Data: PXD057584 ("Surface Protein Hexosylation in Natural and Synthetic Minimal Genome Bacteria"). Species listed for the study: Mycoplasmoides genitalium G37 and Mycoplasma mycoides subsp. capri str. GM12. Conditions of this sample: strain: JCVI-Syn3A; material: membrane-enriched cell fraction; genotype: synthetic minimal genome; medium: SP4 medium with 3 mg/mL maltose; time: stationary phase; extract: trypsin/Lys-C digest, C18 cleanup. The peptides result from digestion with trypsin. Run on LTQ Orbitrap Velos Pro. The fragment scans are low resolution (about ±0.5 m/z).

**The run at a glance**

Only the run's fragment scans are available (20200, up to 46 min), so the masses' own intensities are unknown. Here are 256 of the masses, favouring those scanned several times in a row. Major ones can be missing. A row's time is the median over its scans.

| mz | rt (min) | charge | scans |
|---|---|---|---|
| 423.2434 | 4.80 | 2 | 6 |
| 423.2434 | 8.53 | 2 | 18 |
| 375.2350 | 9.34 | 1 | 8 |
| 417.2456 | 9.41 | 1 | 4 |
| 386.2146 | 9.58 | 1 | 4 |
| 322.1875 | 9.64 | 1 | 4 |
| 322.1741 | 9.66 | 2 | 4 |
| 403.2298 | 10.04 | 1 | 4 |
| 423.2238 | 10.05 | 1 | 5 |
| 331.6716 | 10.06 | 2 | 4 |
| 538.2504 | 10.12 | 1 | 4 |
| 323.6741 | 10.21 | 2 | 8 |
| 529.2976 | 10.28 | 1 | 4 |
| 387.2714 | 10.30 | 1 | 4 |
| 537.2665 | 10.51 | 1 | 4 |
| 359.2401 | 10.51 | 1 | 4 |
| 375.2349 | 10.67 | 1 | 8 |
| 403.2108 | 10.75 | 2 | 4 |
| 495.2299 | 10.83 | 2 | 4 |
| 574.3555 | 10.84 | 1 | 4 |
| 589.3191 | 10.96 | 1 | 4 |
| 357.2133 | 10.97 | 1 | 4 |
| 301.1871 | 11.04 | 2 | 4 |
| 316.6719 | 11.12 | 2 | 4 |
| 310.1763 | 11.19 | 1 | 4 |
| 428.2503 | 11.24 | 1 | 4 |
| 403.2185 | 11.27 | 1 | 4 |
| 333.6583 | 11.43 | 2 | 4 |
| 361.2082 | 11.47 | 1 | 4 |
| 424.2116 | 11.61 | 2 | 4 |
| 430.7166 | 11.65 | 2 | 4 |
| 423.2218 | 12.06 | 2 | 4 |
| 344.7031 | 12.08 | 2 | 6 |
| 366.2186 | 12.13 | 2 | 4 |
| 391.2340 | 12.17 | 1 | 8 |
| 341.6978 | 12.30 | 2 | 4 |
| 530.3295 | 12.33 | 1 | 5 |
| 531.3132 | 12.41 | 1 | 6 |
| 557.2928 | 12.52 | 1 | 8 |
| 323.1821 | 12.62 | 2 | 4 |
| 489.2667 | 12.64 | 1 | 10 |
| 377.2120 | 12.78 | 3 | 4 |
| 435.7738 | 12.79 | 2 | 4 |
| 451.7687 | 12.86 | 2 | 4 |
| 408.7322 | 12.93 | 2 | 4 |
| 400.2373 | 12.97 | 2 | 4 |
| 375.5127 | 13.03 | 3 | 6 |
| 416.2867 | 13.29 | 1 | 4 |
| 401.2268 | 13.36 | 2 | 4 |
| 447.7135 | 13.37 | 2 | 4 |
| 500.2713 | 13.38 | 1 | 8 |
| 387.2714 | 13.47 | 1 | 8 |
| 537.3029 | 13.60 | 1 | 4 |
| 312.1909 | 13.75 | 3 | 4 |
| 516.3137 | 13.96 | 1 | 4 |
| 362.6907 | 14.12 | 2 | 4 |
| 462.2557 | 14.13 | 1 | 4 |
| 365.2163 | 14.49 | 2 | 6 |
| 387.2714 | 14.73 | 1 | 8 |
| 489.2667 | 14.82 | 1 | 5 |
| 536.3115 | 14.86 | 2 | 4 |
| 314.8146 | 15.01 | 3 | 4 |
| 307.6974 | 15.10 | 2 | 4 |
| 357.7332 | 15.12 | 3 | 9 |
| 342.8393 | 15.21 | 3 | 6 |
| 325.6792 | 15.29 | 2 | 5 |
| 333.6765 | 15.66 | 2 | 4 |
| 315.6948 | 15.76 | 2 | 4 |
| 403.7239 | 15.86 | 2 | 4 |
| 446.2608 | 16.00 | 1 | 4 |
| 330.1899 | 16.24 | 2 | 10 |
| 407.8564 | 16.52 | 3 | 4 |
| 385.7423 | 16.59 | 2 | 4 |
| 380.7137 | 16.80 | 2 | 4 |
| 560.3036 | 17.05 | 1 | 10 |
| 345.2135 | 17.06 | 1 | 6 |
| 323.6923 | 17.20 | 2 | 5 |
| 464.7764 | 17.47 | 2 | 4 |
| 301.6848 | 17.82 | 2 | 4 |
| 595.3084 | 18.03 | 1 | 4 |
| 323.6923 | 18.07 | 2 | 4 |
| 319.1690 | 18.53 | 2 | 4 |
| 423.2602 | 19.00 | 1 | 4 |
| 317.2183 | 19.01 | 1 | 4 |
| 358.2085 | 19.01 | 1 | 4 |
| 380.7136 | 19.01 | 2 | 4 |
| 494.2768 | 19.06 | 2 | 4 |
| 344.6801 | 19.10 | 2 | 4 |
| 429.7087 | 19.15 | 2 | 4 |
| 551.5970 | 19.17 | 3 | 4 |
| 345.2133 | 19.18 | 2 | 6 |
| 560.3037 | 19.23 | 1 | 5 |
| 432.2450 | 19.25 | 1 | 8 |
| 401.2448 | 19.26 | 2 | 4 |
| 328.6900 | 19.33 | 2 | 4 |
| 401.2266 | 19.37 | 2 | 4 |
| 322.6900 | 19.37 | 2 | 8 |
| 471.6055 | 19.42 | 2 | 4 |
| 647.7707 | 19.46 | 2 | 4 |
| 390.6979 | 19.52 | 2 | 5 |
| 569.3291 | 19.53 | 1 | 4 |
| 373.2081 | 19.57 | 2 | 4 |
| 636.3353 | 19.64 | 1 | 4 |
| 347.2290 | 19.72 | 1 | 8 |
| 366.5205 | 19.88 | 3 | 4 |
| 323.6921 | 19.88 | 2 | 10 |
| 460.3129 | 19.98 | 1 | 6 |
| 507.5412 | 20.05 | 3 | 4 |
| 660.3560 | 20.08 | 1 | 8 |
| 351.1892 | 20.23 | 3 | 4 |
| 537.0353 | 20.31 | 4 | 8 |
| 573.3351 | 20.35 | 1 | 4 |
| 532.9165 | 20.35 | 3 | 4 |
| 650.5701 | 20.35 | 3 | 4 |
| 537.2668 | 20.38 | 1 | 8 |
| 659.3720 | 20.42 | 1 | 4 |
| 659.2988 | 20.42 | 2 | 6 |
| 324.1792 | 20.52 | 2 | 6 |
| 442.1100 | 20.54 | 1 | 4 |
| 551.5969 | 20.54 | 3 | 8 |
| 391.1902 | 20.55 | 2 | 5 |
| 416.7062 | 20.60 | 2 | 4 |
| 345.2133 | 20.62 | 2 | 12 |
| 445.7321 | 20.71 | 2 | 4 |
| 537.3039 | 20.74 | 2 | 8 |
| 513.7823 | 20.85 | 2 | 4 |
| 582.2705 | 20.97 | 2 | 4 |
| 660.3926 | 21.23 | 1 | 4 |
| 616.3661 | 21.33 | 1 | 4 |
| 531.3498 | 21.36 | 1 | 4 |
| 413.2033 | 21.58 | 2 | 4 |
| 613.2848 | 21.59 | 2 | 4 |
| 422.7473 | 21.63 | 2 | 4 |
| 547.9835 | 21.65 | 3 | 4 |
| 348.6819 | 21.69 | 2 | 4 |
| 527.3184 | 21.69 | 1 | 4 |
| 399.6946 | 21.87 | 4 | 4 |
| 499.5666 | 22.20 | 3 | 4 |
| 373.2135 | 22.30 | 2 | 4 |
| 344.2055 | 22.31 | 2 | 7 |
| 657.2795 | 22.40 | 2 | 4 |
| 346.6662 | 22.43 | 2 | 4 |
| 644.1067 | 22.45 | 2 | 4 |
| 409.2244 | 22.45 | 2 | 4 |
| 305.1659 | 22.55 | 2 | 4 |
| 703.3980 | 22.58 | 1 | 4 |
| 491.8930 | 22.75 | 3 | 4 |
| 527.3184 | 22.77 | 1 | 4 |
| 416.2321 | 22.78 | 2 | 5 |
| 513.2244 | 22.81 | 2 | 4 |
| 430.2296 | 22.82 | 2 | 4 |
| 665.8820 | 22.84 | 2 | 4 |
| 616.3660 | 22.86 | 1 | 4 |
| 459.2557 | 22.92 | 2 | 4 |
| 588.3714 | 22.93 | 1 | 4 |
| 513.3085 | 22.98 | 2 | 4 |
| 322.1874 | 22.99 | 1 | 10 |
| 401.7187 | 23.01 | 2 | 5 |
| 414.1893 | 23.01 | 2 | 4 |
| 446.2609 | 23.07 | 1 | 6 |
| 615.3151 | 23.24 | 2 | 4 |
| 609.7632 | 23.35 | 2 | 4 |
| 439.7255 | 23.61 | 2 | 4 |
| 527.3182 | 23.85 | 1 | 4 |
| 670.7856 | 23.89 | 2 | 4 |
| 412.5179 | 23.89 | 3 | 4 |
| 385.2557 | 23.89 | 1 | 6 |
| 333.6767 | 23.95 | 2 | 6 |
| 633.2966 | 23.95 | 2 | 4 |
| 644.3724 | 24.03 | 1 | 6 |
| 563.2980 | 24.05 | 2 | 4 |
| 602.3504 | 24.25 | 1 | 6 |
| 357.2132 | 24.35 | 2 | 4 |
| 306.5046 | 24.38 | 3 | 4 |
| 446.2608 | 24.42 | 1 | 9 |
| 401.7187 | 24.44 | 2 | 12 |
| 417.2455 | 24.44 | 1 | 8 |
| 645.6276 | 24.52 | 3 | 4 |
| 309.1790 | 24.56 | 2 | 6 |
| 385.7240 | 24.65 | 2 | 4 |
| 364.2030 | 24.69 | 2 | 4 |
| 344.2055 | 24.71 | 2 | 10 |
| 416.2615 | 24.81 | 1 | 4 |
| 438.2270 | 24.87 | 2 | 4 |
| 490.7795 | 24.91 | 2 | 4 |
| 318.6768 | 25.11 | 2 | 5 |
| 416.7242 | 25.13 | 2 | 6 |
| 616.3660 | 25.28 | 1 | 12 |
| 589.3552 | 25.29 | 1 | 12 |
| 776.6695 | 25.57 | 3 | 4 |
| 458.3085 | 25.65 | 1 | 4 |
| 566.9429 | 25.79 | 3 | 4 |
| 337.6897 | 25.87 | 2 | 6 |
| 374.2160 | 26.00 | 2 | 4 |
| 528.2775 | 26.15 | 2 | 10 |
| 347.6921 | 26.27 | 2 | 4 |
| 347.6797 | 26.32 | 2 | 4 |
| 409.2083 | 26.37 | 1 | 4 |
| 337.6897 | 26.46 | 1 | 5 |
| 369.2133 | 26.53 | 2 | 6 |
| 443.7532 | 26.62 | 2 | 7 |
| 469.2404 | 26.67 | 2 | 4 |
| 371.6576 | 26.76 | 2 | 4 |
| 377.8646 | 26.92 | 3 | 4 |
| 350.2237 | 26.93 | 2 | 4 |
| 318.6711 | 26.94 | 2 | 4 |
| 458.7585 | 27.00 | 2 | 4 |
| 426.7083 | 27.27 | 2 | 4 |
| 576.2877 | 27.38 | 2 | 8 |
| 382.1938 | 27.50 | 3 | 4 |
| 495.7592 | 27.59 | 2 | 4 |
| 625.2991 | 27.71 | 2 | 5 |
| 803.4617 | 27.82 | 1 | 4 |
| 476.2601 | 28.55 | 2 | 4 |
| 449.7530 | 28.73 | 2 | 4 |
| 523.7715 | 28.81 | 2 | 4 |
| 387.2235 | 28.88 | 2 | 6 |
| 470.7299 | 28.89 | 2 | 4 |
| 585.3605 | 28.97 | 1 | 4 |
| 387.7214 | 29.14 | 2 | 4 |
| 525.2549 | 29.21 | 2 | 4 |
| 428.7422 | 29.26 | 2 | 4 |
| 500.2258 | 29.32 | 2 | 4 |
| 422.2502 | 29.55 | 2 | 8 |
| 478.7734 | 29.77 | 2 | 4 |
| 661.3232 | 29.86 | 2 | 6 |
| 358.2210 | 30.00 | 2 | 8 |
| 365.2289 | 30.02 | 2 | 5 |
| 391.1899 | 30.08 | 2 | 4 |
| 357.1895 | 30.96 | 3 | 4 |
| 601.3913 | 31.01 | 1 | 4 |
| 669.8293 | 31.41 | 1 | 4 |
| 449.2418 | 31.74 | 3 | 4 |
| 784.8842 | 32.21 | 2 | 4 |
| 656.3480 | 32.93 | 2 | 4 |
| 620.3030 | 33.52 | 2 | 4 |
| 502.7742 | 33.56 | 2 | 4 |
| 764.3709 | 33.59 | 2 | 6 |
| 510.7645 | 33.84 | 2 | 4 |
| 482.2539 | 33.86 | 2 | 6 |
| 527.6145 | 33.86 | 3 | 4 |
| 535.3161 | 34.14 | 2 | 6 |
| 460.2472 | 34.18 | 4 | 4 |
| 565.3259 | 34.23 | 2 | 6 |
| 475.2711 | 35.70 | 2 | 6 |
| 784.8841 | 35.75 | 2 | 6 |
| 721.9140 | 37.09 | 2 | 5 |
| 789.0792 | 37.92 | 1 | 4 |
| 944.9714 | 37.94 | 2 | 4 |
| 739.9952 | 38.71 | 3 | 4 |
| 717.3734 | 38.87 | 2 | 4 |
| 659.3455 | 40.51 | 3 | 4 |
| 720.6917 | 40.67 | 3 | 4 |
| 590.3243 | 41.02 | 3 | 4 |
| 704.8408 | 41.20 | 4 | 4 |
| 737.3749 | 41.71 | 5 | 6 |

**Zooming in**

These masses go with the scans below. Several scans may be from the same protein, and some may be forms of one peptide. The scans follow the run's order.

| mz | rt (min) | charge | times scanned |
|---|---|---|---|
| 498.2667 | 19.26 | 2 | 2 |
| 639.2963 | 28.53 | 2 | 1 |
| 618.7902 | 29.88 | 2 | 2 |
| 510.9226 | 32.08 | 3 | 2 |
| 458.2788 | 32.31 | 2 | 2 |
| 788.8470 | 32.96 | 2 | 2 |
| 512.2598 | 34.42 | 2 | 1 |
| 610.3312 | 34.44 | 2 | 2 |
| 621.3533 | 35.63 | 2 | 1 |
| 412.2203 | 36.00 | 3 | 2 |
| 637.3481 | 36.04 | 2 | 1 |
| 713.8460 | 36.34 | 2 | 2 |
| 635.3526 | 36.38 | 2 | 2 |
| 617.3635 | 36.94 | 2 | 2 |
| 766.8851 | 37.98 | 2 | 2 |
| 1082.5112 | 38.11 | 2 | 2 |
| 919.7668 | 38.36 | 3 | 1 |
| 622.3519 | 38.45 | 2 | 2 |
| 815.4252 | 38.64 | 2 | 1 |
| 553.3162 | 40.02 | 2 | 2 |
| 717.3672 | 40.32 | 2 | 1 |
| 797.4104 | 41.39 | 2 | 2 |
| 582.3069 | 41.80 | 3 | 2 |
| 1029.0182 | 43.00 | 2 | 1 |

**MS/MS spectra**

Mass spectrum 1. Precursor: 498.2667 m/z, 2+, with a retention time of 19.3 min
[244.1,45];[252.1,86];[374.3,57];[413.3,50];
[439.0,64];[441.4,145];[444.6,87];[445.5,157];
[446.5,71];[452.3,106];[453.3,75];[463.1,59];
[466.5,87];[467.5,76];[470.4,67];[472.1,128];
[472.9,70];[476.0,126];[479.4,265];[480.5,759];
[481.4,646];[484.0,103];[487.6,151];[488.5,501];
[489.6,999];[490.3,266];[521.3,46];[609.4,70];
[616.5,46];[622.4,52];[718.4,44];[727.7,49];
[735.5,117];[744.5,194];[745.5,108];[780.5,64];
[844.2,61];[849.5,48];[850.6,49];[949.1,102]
Annotation:
374.3 y3
487.6 y4
616.5 y5
744.5 y6
441.4 y7++
252.1 b2
622.4 b5
735.5 b6
849.5 b7
470.4 y4-NH3
718.4 b6-NH3
489.6 parent-H2O++
745.5 y6 isotope
Top candidate: NHQEILNK [0.99]
Protein: DNA 3'-5' helicase (TS59_0844, A0AAE2EID3, Mycoplasma mycoides)

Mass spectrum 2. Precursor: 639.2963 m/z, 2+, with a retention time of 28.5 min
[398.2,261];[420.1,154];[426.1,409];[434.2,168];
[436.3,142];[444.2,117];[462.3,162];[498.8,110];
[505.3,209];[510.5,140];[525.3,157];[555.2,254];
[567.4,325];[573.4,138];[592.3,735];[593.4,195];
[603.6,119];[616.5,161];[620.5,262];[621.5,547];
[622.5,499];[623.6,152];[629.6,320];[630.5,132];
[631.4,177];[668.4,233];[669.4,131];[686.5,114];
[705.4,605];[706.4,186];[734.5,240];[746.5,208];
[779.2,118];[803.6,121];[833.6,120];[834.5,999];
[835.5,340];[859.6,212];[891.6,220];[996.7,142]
Annotation:
505.3 y4
592.3 y5
705.4 y6
834.5 y7
444.2 b4
573.4 b5
686.5 b6
426.1 b4-H2O
555.2 b5-H2O
668.4 b6-H2O
593.4 y5 isotope
669.4 b6-H2O isotope
706.4 y6 isotope
835.5 y7 isotope
Top candidate: ESNIELSENDK [0.90]
Protein: DNA 3'-5' helicase (TS59_0844, A0AAE2EID3, Mycoplasma mycoides)

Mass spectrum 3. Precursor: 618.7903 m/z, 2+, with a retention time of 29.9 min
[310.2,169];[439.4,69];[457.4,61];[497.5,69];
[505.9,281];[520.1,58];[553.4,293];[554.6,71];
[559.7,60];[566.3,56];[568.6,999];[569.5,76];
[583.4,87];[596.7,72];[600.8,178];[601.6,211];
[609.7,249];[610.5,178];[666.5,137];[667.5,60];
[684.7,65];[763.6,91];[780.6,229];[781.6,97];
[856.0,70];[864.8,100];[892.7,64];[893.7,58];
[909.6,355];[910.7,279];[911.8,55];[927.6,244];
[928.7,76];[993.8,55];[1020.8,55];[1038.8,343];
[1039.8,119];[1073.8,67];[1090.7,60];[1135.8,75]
Annotation:
553.4 y4
666.5 y5
780.6 y6
909.6 y7
1038.8 y8
520.1 y8++
1135.8 y9
568.6 y9++
457.4 b4
684.7 b6
927.6 b8
1090.7 b9
763.6 y6-NH3
892.7 y7-NH3
310.2 b3-H2O or y2
609.7 parent-H2O++
554.6 y4 isotope
781.6 y6 isotope
928.7 b8 isotope
1039.8 y8 isotope
Top candidate: TPEENLNEYK [0.99]
Protein: HAD hydrolase, IIB family protein (TS59_0073, A0AAE2JT41, Mycoplasma mycoides)

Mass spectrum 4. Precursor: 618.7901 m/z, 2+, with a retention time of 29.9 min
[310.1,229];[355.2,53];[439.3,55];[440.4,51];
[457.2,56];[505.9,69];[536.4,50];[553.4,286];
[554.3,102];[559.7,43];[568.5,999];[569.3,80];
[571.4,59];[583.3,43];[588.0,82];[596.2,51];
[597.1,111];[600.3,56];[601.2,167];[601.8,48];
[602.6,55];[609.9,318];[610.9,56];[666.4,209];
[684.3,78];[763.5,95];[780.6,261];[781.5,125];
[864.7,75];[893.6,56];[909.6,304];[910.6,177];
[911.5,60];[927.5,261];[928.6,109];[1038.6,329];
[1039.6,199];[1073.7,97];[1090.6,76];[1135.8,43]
Same precursor as scan 3 and at about the same time. Shared peaks include scan 3's b8, b9, y4, y6, y7, y8, y9 and y9++.
Annotation:
553.4 y4
780.6 y6
909.6 y7
1038.6 y8
1135.8 y9
568.5 y9++
457.2 b4
571.4 b5
684.3 b6
927.5 b8
1090.6 b9
536.4 y4-NH3
763.5 y6-NH3
1073.7 b9-NH3
310.1 y2 or b3-H2O
666.4 y5 or b6-H2O
609.9 parent-H2O++
928.6 b8 isotope
1039.6 y8 isotope
Top candidate: TPEENLNEYK [0.99]
Protein: HAD hydrolase, IIB family protein (TS59_0073, A0AAE2JT41, Mycoplasma mycoides)

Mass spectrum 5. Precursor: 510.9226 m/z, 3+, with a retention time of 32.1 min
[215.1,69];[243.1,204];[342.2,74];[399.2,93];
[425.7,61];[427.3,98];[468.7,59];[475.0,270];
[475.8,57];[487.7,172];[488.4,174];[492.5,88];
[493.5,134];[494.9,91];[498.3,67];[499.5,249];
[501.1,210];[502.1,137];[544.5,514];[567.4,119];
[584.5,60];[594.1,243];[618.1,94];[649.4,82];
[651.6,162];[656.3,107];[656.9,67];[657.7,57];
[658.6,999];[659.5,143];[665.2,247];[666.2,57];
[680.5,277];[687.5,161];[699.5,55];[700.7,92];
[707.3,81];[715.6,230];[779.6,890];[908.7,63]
Annotation:
488.4 y4
487.7 y8++
544.5 y9++
594.1 y10++
658.6 y11++
715.6 y12++
243.1 y2-H2O
649.4 y11-H2O++
427.3 b4-NH3
Top candidate: TNEVLHADYLNNK [0.90]
Protein: HAD hydrolase, IIB family protein (TS59_0676, A0AAE2JSW3, Mycoplasma mycoides)

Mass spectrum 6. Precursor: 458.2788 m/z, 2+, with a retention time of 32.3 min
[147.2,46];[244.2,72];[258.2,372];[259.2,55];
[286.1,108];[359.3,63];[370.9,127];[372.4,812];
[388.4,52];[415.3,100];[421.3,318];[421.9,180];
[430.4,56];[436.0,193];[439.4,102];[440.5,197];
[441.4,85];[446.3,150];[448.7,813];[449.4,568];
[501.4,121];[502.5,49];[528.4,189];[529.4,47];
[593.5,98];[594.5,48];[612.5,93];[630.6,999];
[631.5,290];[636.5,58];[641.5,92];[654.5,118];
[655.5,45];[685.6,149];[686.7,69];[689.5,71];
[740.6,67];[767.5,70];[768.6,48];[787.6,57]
Annotation:
147.2 y1
388.4 y3
501.4 y4
630.6 y5
372.4 y6++
286.1 b2
415.3 b3
528.4 b4
641.5 b5
612.5 y5-H2O
258.2 a2
502.5 y4 isotope
529.4 b4 isotope
631.5 y5 isotope
Top candidate: [+57.0215]-DIELLKK [0.70]; else D[+57.0215]IELLKK [0.15]
Protein: Small ribosomal subunit protein bS18 (rpsR, Q6MUK6, Mycoplasma mycoides)

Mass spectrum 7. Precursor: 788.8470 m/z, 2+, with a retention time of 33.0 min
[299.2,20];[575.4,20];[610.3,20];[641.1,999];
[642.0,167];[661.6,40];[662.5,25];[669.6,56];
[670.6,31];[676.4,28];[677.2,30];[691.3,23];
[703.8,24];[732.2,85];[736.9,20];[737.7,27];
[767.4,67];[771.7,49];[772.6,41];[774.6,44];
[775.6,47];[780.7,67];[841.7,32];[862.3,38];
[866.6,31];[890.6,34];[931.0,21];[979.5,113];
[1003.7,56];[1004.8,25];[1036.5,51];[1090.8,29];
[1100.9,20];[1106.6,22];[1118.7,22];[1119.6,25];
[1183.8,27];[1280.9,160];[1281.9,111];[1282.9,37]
Annotation:
661.6 y5
774.6 y6
Top candidate: DGGETDLDLGHYER [0.60]
Protein: CTP synthase (pyrG, Q6MUA3, Mycoplasma mycoides), if the peptide is right

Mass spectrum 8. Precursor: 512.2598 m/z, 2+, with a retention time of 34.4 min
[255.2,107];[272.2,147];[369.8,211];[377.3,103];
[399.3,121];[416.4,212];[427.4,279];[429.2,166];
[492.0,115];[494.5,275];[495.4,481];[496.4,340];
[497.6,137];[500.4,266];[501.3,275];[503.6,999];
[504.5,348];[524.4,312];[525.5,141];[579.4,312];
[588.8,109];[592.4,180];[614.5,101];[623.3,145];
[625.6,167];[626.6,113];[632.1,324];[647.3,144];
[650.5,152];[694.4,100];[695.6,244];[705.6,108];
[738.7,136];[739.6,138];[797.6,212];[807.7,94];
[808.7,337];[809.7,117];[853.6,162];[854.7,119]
Annotation:
377.3 y3
524.4 y4
623.3 y5
853.6 y7
427.4 y7++
272.2 b3
500.4 b5
647.3 b6
503.6 parent-H2O++
525.5 y4 isotope
Top candidate: GITEVFSDR [0.98]
Protein: Alpha-1-antiproteinase (SERPINA1, P34955, Bos taurus), a common contaminant

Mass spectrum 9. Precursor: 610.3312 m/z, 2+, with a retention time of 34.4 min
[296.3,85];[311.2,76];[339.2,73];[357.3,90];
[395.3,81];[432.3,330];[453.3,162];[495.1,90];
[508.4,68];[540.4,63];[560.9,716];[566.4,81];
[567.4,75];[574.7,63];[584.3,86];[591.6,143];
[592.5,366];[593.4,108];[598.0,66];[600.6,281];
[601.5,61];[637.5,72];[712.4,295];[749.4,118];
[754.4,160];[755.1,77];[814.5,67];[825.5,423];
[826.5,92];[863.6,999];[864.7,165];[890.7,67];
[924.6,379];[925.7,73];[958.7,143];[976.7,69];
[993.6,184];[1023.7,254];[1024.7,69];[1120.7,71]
Annotation:
540.4 y4
712.4 y6
825.5 y7
924.6 y8
1023.7 y9
1120.7 y10
560.9 y10++
296.3 b3
395.3 b4
508.4 b5
958.7 b9
591.6 b6-H2O
826.5 y7 isotope
925.7 y8 isotope
1024.7 y9 isotope
Top candidate: VPVVITAYDDK [0.99]
Protein: Large ribosomal subunit protein uL11 (rplK, P62437, Mycoplasma mycoides)

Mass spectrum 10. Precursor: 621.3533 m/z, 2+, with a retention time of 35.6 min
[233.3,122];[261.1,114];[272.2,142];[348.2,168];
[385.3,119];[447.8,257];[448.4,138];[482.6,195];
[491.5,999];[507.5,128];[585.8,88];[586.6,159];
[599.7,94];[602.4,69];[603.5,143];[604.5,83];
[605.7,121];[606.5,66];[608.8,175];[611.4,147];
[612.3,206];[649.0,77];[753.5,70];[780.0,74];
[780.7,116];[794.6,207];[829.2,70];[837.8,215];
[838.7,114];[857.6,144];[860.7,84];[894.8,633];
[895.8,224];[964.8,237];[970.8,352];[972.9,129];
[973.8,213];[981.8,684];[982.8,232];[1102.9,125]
Annotation:
272.2 y2
385.3 y3
894.8 y8
981.8 y9
491.5 y9++
261.1 b2
348.2 b3
857.6 b8
970.8 b9
780.7 y7-NH3
964.8 y9-NH3
233.3 a2
895.8 y8 isotope
982.8 y9 isotope
Top candidate: FISPNGQILPR [0.70]
Protein: Small ribosomal subunit protein bS18 (rpsR, Q6MUK6, Mycoplasma mycoides), if the peptide is right

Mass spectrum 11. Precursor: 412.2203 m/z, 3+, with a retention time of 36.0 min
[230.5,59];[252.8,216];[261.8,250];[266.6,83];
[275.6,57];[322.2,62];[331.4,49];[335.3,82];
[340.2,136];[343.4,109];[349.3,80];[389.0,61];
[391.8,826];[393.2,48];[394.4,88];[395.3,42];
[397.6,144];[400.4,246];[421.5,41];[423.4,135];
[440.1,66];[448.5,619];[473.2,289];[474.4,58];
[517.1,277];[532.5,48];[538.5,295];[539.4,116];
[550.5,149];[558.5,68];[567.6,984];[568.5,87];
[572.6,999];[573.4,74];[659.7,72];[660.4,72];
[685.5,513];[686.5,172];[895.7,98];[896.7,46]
Annotation:
423.4 y3
538.5 y4
685.5 y5
343.4 y5++
895.7 y7
448.5 y7++
517.1 y8++
567.6 y9++
340.2 b3
550.5 b5
349.3 b6++
558.5 y9-H2O++
322.2 b3-H2O
532.5 b5-H2O
539.4 y4 isotope
686.5 y5 isotope
896.7 y7 isotope
Top candidate: TTHPIFDYIK [0.99]
Protein: CTP synthase (pyrG, Q6MUA3, Mycoplasma mycoides)

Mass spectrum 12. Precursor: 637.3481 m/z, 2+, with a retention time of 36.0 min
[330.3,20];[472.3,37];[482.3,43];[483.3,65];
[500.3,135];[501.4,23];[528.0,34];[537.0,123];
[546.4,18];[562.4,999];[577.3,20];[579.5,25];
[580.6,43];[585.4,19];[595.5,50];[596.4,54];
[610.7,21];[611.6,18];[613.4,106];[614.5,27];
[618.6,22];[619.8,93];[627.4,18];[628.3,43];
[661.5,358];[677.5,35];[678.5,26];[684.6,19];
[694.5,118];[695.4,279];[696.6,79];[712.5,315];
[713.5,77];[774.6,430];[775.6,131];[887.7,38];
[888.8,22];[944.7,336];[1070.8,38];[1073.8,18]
Annotation:
562.4 y6
661.5 y7
774.6 y8
887.7 y9
944.7 y10
537.0 y11++
580.6 y12++
330.3 b3
500.3 b5
613.4 b6
712.5 b7
1070.8 b11
482.3 b5-H2O
483.3 b5-NH3
595.5 b6-H2O
596.4 b6-NH3
694.5 b7-H2O
695.4 b7-NH3
472.3 a5
501.4 b5 isotope
614.5 b6 isotope
696.6 b7-NH3 isotope
713.5 b7 isotope
775.6 y8 isotope
888.8 y9 isotope
Top candidate: NSQGILVPGGFGK [0.99]
Protein: CTP synthase (pyrG, Q6MUA3, Mycoplasma mycoides)

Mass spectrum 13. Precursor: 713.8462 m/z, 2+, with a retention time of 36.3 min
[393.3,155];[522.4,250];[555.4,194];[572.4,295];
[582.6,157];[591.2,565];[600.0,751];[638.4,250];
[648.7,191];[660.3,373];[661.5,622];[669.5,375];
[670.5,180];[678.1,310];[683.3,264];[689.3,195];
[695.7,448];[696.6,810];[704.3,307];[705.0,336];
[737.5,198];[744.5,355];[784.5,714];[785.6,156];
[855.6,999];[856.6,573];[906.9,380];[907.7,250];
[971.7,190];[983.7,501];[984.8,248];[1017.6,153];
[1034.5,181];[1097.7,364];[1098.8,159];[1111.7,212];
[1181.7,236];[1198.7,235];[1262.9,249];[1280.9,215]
Annotation:
393.3 y3
522.4 y4
669.5 y5
784.5 y6
855.6 y7
983.7 y8
1097.7 y9
1198.7 y10
600.0 y10++
572.4 b5
1034.5 b9
555.4 b5-NH3
1017.6 b9-NH3
1181.7 b10 or y10-NH3
705.0 parent-H2O++
670.5 y5 isotope
785.6 y6 isotope
856.6 y7 isotope
984.8 y8 isotope
1098.8 y9 isotope
Top candidate: LDTNQADFEFVK [0.99]
Protein: GNAT family N-acetyltransferase (TS59_0176, A0AAE2EHQ5, Mycoplasma mycoides)

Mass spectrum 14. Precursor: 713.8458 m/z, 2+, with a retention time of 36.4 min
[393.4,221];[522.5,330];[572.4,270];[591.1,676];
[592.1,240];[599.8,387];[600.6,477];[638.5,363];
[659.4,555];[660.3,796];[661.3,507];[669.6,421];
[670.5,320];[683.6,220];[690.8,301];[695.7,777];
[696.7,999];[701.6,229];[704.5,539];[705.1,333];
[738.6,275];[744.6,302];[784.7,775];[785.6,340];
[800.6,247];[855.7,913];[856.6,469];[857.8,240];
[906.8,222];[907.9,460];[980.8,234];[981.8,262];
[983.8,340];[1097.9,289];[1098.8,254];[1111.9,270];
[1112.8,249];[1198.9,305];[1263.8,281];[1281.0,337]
Same precursor as scan 13 and at about the same time. Recurring here: scan 13's y3, y4, y5, y6, y7, y8, y9 and y10.
Annotation:
393.4 y3
522.5 y4
669.6 y5
784.7 y6
855.7 y7
983.8 y8
1097.9 y9
1198.9 y10
572.4 b5
1281.0 b11
1263.8 b11-NH3
705.1 parent-H2O++
785.6 y6 isotope
856.6 y7 isotope
1098.8 y9 isotope
Top candidate: LDTNQADFEFVK [0.99]
Protein: GNAT family N-acetyltransferase (TS59_0176, A0AAE2EHQ5, Mycoplasma mycoides)

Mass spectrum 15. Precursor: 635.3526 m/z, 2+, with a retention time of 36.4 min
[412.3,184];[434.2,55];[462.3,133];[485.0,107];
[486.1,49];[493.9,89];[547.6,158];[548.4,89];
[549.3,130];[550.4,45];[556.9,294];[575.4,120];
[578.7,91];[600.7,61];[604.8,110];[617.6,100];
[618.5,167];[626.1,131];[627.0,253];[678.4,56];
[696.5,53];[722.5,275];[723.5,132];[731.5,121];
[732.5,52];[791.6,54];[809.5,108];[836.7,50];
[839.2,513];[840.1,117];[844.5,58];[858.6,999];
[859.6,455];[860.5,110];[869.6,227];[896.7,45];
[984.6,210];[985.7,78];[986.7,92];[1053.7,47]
Annotation:
434.2 y3
547.6 y4
858.6 y7
986.7 y8
493.9 y8++
412.3 b4
836.7 b8
859.6 y7 isotope
Top candidate: LGIQPDVIVC[+57.0215]R [0.99]
Protein: CTP synthase (pyrG, Q6MUA3, Mycoplasma mycoides)

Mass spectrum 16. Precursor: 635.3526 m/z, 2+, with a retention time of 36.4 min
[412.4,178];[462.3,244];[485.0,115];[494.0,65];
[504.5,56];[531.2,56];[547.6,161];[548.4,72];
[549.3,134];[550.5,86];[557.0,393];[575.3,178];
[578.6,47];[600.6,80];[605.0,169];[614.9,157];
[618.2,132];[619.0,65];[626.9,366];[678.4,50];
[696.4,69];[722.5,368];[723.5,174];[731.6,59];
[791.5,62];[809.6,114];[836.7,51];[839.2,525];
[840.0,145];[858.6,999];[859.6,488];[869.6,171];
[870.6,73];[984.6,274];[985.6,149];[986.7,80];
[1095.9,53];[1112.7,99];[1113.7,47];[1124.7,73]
Same precursor as scan 15 and at about the same time. Recurring here: scan 15's b4, b8, y4, y7 and y8++.
Annotation:
547.6 y4
858.6 y7
494.0 y8++
412.4 b4
836.7 b8
1095.9 b10
485.0 y8-H2O++
859.6 y7 isotope
Top candidate: LGIQPDVIVC[+57.0215]R [0.99]
Protein: CTP synthase (pyrG, Q6MUA3, Mycoplasma mycoides)

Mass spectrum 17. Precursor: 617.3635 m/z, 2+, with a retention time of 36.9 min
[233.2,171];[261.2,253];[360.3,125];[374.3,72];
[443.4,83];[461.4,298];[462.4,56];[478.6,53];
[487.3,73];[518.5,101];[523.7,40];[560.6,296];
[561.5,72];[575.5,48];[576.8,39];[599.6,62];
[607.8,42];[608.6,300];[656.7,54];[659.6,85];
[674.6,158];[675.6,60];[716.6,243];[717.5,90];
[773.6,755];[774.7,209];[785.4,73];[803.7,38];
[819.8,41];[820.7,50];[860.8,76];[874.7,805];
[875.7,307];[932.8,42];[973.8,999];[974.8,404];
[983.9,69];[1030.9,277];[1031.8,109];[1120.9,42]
Annotation:
374.3 y4
560.6 y6
659.6 y7
716.6 y8
773.6 y9
874.7 y10
973.8 y11
1120.9 y12
261.2 b2
360.3 b3
518.5 b5
575.5 b6
674.6 b7
860.8 b9
1030.9 b11
478.6 y11-H2O++
656.7 b7-H2O
233.2 a2
443.4 b4-H2O or y5-H2O
461.4 y5 or b4
608.6 parent-H2O++
561.5 y6 isotope
675.6 b7 isotope
717.5 y8 isotope
774.7 y9 isotope
875.7 y10 isotope
974.8 y11 isotope
1031.8 b11 isotope
Top candidate: IFVTGGVVSGLGK [0.99]
Protein: CTP synthase (pyrG, Q6MUA3, Mycoplasma mycoides)

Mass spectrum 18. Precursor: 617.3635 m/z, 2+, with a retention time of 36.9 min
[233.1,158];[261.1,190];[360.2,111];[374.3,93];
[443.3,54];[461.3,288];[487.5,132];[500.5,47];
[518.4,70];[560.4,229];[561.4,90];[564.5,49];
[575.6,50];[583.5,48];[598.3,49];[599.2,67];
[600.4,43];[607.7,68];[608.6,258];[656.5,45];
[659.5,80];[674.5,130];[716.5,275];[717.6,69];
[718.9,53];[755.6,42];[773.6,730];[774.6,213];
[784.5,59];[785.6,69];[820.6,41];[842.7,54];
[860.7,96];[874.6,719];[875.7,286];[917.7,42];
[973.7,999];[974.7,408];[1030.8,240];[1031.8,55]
The same precursor as scan 17 and at about the same time. The peaks in common include that scan's b11, y4, y6, y7, y8, y9, y10 and y11.
Annotation:
374.3 y4
560.4 y6
659.5 y7
716.5 y8
773.6 y9
874.6 y10
973.7 y11
487.5 y11++
261.1 b2
360.2 b3
518.4 b5
575.6 b6
674.5 b7
860.7 b9
917.7 b10
1030.8 b11
500.5 b5-H2O
656.5 b7-H2O
842.7 b9-H2O
233.1 a2
461.3 y5 or b4
608.6 parent-H2O++
561.4 y6 isotope
717.6 y8 isotope
774.6 y9 isotope
875.7 y10 isotope
974.7 y11 isotope
1031.8 b11 isotope
Top candidate: IFVTGGVVSGLGK [0.99]
Protein: CTP synthase (pyrG, Q6MUA3, Mycoplasma mycoides)

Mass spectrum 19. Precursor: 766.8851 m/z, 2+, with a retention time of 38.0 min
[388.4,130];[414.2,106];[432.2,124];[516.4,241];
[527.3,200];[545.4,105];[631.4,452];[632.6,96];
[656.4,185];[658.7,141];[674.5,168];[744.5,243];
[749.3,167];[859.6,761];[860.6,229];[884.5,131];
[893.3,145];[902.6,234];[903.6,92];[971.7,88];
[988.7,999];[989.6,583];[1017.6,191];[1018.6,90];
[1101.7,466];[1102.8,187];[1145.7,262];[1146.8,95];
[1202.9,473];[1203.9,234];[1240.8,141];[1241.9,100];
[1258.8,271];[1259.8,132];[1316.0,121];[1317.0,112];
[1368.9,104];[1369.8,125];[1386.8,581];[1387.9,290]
Annotation:
988.7 y9
545.4 b5
1202.9 b11
1386.8 b13
527.3 b5-H2O
1368.9 b13-H2O
1369.8 b13-NH3
971.7 y9-NH3 or b9-H2O
1203.9 b11 isotope
1387.9 b13 isotope
Top candidate: VMENASDELNVLAK [0.55]
Protein: Asparagine--tRNA ligase (asnS, P47359, Mycoplasma genitalium), if the peptide is right

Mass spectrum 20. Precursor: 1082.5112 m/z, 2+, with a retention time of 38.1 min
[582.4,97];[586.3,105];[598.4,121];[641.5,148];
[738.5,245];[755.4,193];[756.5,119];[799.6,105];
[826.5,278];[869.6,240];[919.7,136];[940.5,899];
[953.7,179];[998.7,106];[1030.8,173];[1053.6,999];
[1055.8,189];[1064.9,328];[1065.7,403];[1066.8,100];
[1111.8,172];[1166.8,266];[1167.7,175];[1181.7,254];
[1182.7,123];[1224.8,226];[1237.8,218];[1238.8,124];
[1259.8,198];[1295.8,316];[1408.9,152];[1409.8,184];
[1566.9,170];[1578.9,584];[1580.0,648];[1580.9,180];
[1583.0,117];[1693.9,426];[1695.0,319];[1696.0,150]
Annotation:
641.5 y5
755.4 y6
826.5 y7
940.5 y8
1053.6 y9
1166.8 y10
1237.8 y11
1578.9 y14
1693.9 y15
953.7 y17++
586.3 b5
1111.8 b10
1224.8 b11
1409.8 b13
738.5 y6-NH3
756.5 y6 isotope
1167.7 y10 isotope
1238.8 y11 isotope
1580.0 y14 isotope
1695.0 y15 isotope
Top candidate: EELVDPDEAILNANSTYDR [0.90]
Protein: DNA 3'-5' helicase (TS59_0844, A0AAE2EID3, Mycoplasma mycoides)

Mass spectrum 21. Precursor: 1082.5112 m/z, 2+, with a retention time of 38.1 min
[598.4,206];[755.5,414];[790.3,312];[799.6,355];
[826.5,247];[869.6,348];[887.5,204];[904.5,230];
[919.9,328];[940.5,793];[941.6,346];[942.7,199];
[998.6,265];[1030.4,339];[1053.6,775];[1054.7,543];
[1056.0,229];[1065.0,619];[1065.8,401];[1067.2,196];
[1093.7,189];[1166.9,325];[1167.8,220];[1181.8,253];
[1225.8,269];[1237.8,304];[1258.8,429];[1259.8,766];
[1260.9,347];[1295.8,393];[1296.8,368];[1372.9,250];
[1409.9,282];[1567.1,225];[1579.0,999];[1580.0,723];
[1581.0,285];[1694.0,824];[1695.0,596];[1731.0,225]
The same precursor as scan 20 and at about the same time. The peaks in common include that scan's y6, y7, y8, y9, y10, y11, y14 and y15.
Annotation:
755.5 y6
826.5 y7
940.5 y8
1053.6 y9
1166.9 y10
1237.8 y11
1579.0 y14
790.3 y14++
1694.0 y15
998.6 b9
1409.9 b13
1093.7 b10-H2O
941.6 y8 isotope
1054.7 y9 isotope
1167.8 y10 isotope
1580.0 y14 isotope
1695.0 y15 isotope
Top candidate: EELVDPDEAILNANSTYDR [0.85]
Protein: DNA 3'-5' helicase (TS59_0844, A0AAE2EID3, Mycoplasma mycoides)

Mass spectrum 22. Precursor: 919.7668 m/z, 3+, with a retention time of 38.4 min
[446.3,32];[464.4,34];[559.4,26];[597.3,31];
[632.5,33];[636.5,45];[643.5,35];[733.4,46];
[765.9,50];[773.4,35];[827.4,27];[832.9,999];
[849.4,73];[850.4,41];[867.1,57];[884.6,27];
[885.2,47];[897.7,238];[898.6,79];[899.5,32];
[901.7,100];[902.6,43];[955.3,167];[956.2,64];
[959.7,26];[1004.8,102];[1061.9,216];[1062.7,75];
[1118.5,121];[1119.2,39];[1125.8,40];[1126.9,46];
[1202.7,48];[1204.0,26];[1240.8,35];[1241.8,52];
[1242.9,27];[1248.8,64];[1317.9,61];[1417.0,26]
Annotation:
897.7 y16++
955.3 y17++
1004.8 y18++
1061.9 y19++
636.5 b5
849.4 b7
733.4 b6-NH3
1118.5 b10 or y20++
850.4 b7 isotope
Top candidate: FDPYLNVDPGTM[+15.9949]SPYQHGEVFVTK [0.55]; else FDPYLNVDP[+15.9949]GTMSPYQHGEVFVTK [0.30]
Protein: CTP synthase (pyrG, Q6MUA3, Mycoplasma mycoides)

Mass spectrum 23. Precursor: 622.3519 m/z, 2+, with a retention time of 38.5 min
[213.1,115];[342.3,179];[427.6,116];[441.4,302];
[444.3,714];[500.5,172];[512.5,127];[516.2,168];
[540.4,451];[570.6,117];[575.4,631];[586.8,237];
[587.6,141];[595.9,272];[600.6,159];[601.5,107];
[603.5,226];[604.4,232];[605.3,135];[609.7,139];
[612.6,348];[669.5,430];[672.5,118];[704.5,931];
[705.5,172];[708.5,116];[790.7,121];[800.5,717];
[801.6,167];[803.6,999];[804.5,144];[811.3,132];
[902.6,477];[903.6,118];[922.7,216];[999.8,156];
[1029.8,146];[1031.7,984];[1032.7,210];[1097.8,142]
Annotation:
444.3 y4
575.4 y5
704.5 y6
803.6 y7
902.6 y8
1031.7 y9
213.1 b2
342.3 b3
441.4 b4
540.4 b5
669.5 b6
800.5 b7
1097.8 b10
512.5 a5
705.5 y6 isotope
801.6 b7 isotope
804.5 y7 isotope
903.6 y8 isotope
1032.7 y9 isotope
Top candidate: IVEVVEMPSLK [0.85]; else LVEVVEMPSLK [0.10]
Protein: CTP synthase (pyrG, Q6MUA3, Mycoplasma mycoides)

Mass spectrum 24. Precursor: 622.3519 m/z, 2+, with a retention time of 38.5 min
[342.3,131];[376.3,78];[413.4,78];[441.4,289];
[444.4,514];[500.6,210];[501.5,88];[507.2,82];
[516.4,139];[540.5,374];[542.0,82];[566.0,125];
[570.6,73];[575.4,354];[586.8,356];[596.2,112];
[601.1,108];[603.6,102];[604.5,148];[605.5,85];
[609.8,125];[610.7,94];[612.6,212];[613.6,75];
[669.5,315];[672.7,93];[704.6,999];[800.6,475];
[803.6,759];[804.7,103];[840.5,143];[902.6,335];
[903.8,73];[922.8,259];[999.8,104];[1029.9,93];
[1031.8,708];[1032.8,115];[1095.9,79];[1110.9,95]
Same precursor as scan 23 and at about the same time. The peaks in common include scan 23's b6, b7, y4, y5, y6, y7, y8 and y9.
Annotation:
444.4 y4
575.4 y5
704.6 y6
803.6 y7
902.6 y8
1031.8 y9
516.4 y9++
566.0 y10++
342.3 b3
441.4 b4
540.5 b5
669.5 b6
800.6 b7
413.4 a4
804.7 y7 isotope
903.8 y8 isotope
1032.8 y9 isotope
Top candidate: IVEVVEMPSLK [0.85]; else LVEVVEMPSLK [0.10]
Protein: CTP synthase (pyrG, Q6MUA3, Mycoplasma mycoides)

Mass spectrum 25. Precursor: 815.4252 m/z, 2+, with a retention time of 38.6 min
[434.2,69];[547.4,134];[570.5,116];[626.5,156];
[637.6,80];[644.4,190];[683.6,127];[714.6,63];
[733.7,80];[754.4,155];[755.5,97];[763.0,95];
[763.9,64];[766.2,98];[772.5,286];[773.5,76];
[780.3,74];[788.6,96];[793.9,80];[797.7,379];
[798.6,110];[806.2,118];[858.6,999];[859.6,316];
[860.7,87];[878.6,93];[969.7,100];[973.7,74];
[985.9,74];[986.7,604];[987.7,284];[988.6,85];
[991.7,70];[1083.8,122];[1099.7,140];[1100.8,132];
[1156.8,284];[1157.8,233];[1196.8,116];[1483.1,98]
Compared with scan 15, the neutral mass is about 360.15 Da heavier. Shared peaks include scan 15's y3, y4, y7 and y8. Moved by the same mass: scan 15's b4 to 772.5 (b8 here), b8 to 1196.8 (b12 here).
Annotation:
434.2 y3
547.4 y4
858.6 y7
986.7 y8
1099.7 y9
1156.8 y10
714.6 y13++
780.3 y14++
644.4 b7
772.5 b8
1083.8 b11
1196.8 b12
969.7 y8-NH3
626.5 b7-H2O
754.4 b8-H2O
773.5 b8 isotope
859.6 y7 isotope
987.7 y8 isotope
1157.8 y10 isotope
Top candidate: AMASLGIQPDVIVC[+57.0215]R [0.99]
Protein: CTP synthase (pyrG, Q6MUA3, Mycoplasma mycoides)

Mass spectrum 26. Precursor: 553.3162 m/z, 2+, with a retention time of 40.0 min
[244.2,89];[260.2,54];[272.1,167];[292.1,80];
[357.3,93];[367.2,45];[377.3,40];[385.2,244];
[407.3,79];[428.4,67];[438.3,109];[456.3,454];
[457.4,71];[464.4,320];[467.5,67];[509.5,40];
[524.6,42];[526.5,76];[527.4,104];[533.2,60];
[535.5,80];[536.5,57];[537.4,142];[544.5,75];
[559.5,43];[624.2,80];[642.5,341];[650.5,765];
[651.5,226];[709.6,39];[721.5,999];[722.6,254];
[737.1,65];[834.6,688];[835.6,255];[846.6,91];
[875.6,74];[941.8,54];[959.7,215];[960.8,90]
Annotation:
260.2 y2
407.3 y3
464.4 y4
650.5 y6
721.5 y7
834.6 y8
467.5 y9++
272.1 b3
385.2 b4
456.3 b5
642.5 b7
846.6 b9
959.7 b10
367.2 b4-H2O
438.3 b5-H2O
537.4 b6-H2O
244.2 a3
357.3 a4
428.4 a5
527.4 a6
544.5 parent-H2O++
457.4 b5 isotope
651.5 y6 isotope
722.6 y7 isotope
835.6 y8 isotope
960.8 b10 isotope
Top candidate: N[+0.9840]GVLAVSGFIK [0.99]
Protein: GNAT family N-acetyltransferase (TS59_0176, A0AAE2EHQ5, Mycoplasma mycoides)

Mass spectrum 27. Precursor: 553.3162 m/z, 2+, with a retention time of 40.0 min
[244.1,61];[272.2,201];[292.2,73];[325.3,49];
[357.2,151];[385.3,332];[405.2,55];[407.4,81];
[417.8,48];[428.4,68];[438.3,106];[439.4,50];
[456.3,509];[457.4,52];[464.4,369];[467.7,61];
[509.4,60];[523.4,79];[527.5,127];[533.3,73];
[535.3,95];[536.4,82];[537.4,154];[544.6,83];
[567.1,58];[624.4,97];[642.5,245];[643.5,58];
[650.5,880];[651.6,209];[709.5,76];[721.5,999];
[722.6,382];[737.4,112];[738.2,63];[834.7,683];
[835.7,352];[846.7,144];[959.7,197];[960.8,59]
The same precursor as scan 26 and at about the same time. Recurring here: scan 26's b7, b9, b10, y3, y4, y6, y7 and y8.
Annotation:
407.4 y3
464.4 y4
650.5 y6
721.5 y7
834.7 y8
417.8 y8++
272.2 b3
385.3 b4
456.3 b5
642.5 b7
846.7 b9
959.7 b10
438.3 b5-H2O
537.4 b6-H2O
624.4 b7-H2O
357.2 a4
428.4 a5
544.6 parent-H2O++
457.4 b5 isotope
643.5 b7 isotope
651.6 y6 isotope
722.6 y7 isotope
835.7 y8 isotope
960.8 b10 isotope
Top candidate: N[+0.9840]GVLAVSGFIK [0.98]
Protein: GNAT family N-acetyltransferase (TS59_0176, A0AAE2EHQ5, Mycoplasma mycoides)

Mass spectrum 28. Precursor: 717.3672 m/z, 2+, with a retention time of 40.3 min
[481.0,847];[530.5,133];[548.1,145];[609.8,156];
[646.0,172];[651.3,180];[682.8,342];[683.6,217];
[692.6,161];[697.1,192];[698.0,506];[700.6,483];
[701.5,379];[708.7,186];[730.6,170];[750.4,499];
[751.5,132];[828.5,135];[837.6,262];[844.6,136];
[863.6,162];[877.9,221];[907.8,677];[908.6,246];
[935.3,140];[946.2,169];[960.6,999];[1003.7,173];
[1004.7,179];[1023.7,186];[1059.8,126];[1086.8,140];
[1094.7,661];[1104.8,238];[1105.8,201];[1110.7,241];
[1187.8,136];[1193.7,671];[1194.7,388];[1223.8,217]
Annotation:
730.6 y6
1003.7 y8
1104.8 y9
946.2 b8
708.7 parent-H2O++
1105.8 y9 isotope
Top candidate: DTITC[+57.0215]LNQLLN[+0.9840]K [0.45]
Protein: Ribosomal RNA small subunit methyltransferase I (rsmI, A0AAE2EIT9, Mycoplasma mycoides), if the peptide is right

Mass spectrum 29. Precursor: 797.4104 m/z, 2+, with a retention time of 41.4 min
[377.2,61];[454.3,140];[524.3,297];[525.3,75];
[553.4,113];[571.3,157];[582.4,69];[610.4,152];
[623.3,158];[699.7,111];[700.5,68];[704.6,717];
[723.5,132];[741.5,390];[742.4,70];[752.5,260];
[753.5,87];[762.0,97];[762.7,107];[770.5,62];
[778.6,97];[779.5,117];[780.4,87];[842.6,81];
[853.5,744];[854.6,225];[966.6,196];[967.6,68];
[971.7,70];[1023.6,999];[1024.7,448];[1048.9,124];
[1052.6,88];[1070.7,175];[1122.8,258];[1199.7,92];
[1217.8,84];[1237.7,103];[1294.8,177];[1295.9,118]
Compared with scan 8, this peptide measures about 570.30 Da heavier. Recurring here: scan 8's y3, y4, y5 and y7. Moved by the same mass: scan 8's b3 to 842.6 (b9 here), b5 to 1070.7 (b11 here), b6 to 1217.8 (b12 here).
Annotation:
377.2 y3
524.3 y4
623.3 y5
752.5 y6
853.5 y7
966.6 y8
1023.6 y9
1122.8 y10
1237.7 y11
1294.8 y12
704.6 y13++
571.3 b6
741.5 b8
842.6 b9
971.7 b10
1070.7 b11
1217.8 b12
454.3 b5-H2O
553.4 b6-H2O
610.4 b7-H2O
723.5 b8-H2O
1052.6 b11-H2O
1199.7 b12-H2O
525.3 y4 isotope
742.4 b8 isotope
753.5 y6 isotope
854.6 y7 isotope
967.6 y8 isotope
1024.7 y9 isotope
1295.9 y12 isotope
Top candidate: SVLGDVGITEVFSDR [0.99]
Protein: Alpha-1-antiproteinase (SERPINA1, P34955, Bos taurus), a common contaminant

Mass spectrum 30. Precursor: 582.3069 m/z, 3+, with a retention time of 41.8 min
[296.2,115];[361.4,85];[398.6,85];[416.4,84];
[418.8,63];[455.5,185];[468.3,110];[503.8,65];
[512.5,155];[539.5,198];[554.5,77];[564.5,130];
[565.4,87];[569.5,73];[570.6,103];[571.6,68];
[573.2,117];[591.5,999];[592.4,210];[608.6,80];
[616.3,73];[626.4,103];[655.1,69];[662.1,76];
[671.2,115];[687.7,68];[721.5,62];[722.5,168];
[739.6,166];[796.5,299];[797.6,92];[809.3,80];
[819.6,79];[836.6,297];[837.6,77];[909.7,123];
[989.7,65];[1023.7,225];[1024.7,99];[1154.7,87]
Annotation:
591.5 y5
722.5 y6
836.6 y7
418.8 y7++
503.8 y9++
468.3 b5
539.5 b6
626.4 b7
739.6 b8
796.5 b9
909.7 b10
455.5 b10++
1023.7 b11
512.5 b11++
1154.7 b12
662.1 b14++
819.6 y7-NH3
989.7 y9-NH3
721.5 b8-H2O
361.4 b8-H2O++
592.4 y5 isotope
797.6 b9 isotope
837.6 y7 isotope
1024.7 b11 isotope
Top candidate: PGAELASLGINMPAFTR [0.99]
Protein: Large ribosomal subunit protein uL11 (rplK, P62437, Mycoplasma mycoides)

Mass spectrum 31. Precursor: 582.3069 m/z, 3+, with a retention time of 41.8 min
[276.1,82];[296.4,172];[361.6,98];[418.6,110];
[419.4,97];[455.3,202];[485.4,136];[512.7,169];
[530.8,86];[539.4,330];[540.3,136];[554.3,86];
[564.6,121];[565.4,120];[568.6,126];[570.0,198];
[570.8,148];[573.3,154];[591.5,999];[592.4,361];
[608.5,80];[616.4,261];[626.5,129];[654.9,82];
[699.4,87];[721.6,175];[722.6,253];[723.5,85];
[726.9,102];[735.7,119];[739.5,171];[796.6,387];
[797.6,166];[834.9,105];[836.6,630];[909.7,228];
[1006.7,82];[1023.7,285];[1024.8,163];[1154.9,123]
Same precursor as scan 30 and at about the same time. Recurring here: that scan's b10, b10++, b11, b11++, b12, y5, y6 and y7.
Annotation:
591.5 y5
296.4 y5++
722.6 y6
836.6 y7
1006.7 y9
539.4 b6
626.5 b7
739.5 b8
909.7 b10
455.3 b10++
1023.7 b11
512.7 b11++
1154.9 b12
735.7 b15++
608.5 b7-H2O
540.3 b6 isotope
592.4 y5 isotope
723.5 y6 isotope
1024.8 b11 isotope
Top candidate: PGAELASLGINMPAFTR [0.99]
Protein: Large ribosomal subunit protein uL11 (rplK, P62437, Mycoplasma mycoides)

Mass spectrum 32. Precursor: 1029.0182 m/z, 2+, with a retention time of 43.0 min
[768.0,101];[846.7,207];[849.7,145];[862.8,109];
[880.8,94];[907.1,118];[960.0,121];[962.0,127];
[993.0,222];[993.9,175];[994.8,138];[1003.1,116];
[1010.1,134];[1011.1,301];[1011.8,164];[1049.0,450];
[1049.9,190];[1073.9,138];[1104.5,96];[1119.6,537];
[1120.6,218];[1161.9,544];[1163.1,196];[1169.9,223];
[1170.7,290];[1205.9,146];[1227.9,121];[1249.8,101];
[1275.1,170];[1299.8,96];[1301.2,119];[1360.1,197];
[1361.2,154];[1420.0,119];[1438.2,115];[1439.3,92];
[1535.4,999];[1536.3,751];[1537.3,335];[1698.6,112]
Annotation:
846.7 y8
962.0 y9
1049.0 y10
1161.9 y11
1275.1 y12
1438.2 y13
849.7 y15++
1049.9 y10 isotope
1163.1 y11 isotope
1439.3 y13 isotope
Top candidate: MNNYPYILSDLDGTISLK [0.95]
Protein: HAD hydrolase, IIB family protein (TS59_0676, A0AAE2JSW3, Mycoplasma mycoides)

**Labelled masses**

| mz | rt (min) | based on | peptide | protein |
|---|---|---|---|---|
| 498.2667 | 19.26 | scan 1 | NHQEILNK | DNA 3'-5' helicase (A0AAE2EID3) |
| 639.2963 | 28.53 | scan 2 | ESNIELSENDK | DNA 3'-5' helicase (A0AAE2EID3) |
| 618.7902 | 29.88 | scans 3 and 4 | TPEENLNEYK | HAD hydrolase, IIB family protein (A0AAE2JT41) |
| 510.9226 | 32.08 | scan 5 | TNEVLHADYLNNK | HAD hydrolase, IIB family protein (A0AAE2JSW3) |
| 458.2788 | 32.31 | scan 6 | [+57.0215]-DIELLKK (site uncertain) | rpsR |
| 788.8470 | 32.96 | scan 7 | DGGETDLDLGHYER (uncertain) | pyrG, if the peptide is right |
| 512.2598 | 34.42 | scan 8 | GITEVFSDR | SERPINA1 of Bos taurus, a contaminant |
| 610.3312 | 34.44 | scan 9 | VPVVITAYDDK | rplK |
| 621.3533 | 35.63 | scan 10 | FISPNGQILPR (uncertain) | rpsR, if the peptide is right |
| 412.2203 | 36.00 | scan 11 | TTHPIFDYIK | pyrG |
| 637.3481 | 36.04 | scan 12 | NSQGILVPGGFGK | pyrG |
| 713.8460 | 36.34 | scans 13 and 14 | LDTNQADFEFVK | GNAT family N-acetyltransferase (A0AAE2EHQ5) |
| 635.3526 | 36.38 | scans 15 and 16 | LGIQPDVIVC[+57.0215]R | pyrG |
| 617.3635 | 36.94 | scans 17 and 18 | IFVTGGVVSGLGK | pyrG |
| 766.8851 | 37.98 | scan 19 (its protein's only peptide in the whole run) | VMENASDELNVLAK (uncertain) | asnS, if the peptide is right (rests on one peptide) |
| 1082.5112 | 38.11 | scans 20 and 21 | EELVDPDEAILNANSTYDR | DNA 3'-5' helicase (A0AAE2EID3) |
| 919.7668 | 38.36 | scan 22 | FDPYLNVDPGTM[+15.9949]SPYQHGEVFVTK (site uncertain) | pyrG |
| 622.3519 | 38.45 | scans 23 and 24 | IVEVVEMPSLK | pyrG |
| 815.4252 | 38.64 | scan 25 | AMASLGIQPDVIVC[+57.0215]R | pyrG |
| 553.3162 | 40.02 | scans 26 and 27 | N[+0.9840]GVLAVSGFIK | GNAT family N-acetyltransferase (A0AAE2EHQ5) |
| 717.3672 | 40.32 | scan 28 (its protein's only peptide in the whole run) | DTITC[+57.0215]LNQLLN[+0.9840]K (only a guess) | rsmI, if the peptide is right (rests on one peptide) |
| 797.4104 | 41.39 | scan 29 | SVLGDVGITEVFSDR | SERPINA1 of Bos taurus, a contaminant |
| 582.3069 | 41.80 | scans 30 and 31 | PGAELASLGINMPAFTR | rplK |
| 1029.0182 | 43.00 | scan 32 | MNNYPYILSDLDGTISLK | HAD hydrolase, IIB family protein (A0AAE2JSW3) |

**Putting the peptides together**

- Scans 1, 2, 20 and 21: 3 peptides of DNA 3'-5' helicase (TS59_0844, A0AAE2EID3, Mycoplasma mycoides). These scans cover residues 129-139, 155-173 and 207-214 of its 722 residues.
- Scans 5 and 32: 2 peptides of HAD hydrolase, IIB family protein (TS59_0676, A0AAE2JSW3, Mycoplasma mycoides). These scans cover residues 1-18 and 78-90 of its 288 residues.
- Scans 8 and 29: 2 peptides of Alpha-1-antiproteinase (SERPINA1, P34955, Bos taurus), a common contaminant. These scans cover residues 323-337 of its 416 residues.
- Scans 9, 30 and 31: 2 peptides of Large ribosomal subunit protein uL11 (rplK, P62437, Mycoplasma mycoides). These scans cover residues 20-36 and 50-60 of its 142 residues.
- Scans 11, 12, 15, 16, 17, 18, 22, 23, 24 and 25: 7 peptides of CTP synthase (pyrG, Q6MUA3, Mycoplasma mycoides). These scans cover residues 5-17, 40-63, 198-212, 345-357, 410-419 and 488-498 of its 532 residues. Scan 7 may belong here too.
- Scans 13, 14, 26 and 27: 2 peptides of GNAT family N-acetyltransferase (TS59_0176, A0AAE2EHQ5, Mycoplasma mycoides). These scans cover residues 55-65 and 158-169 of its 304 residues.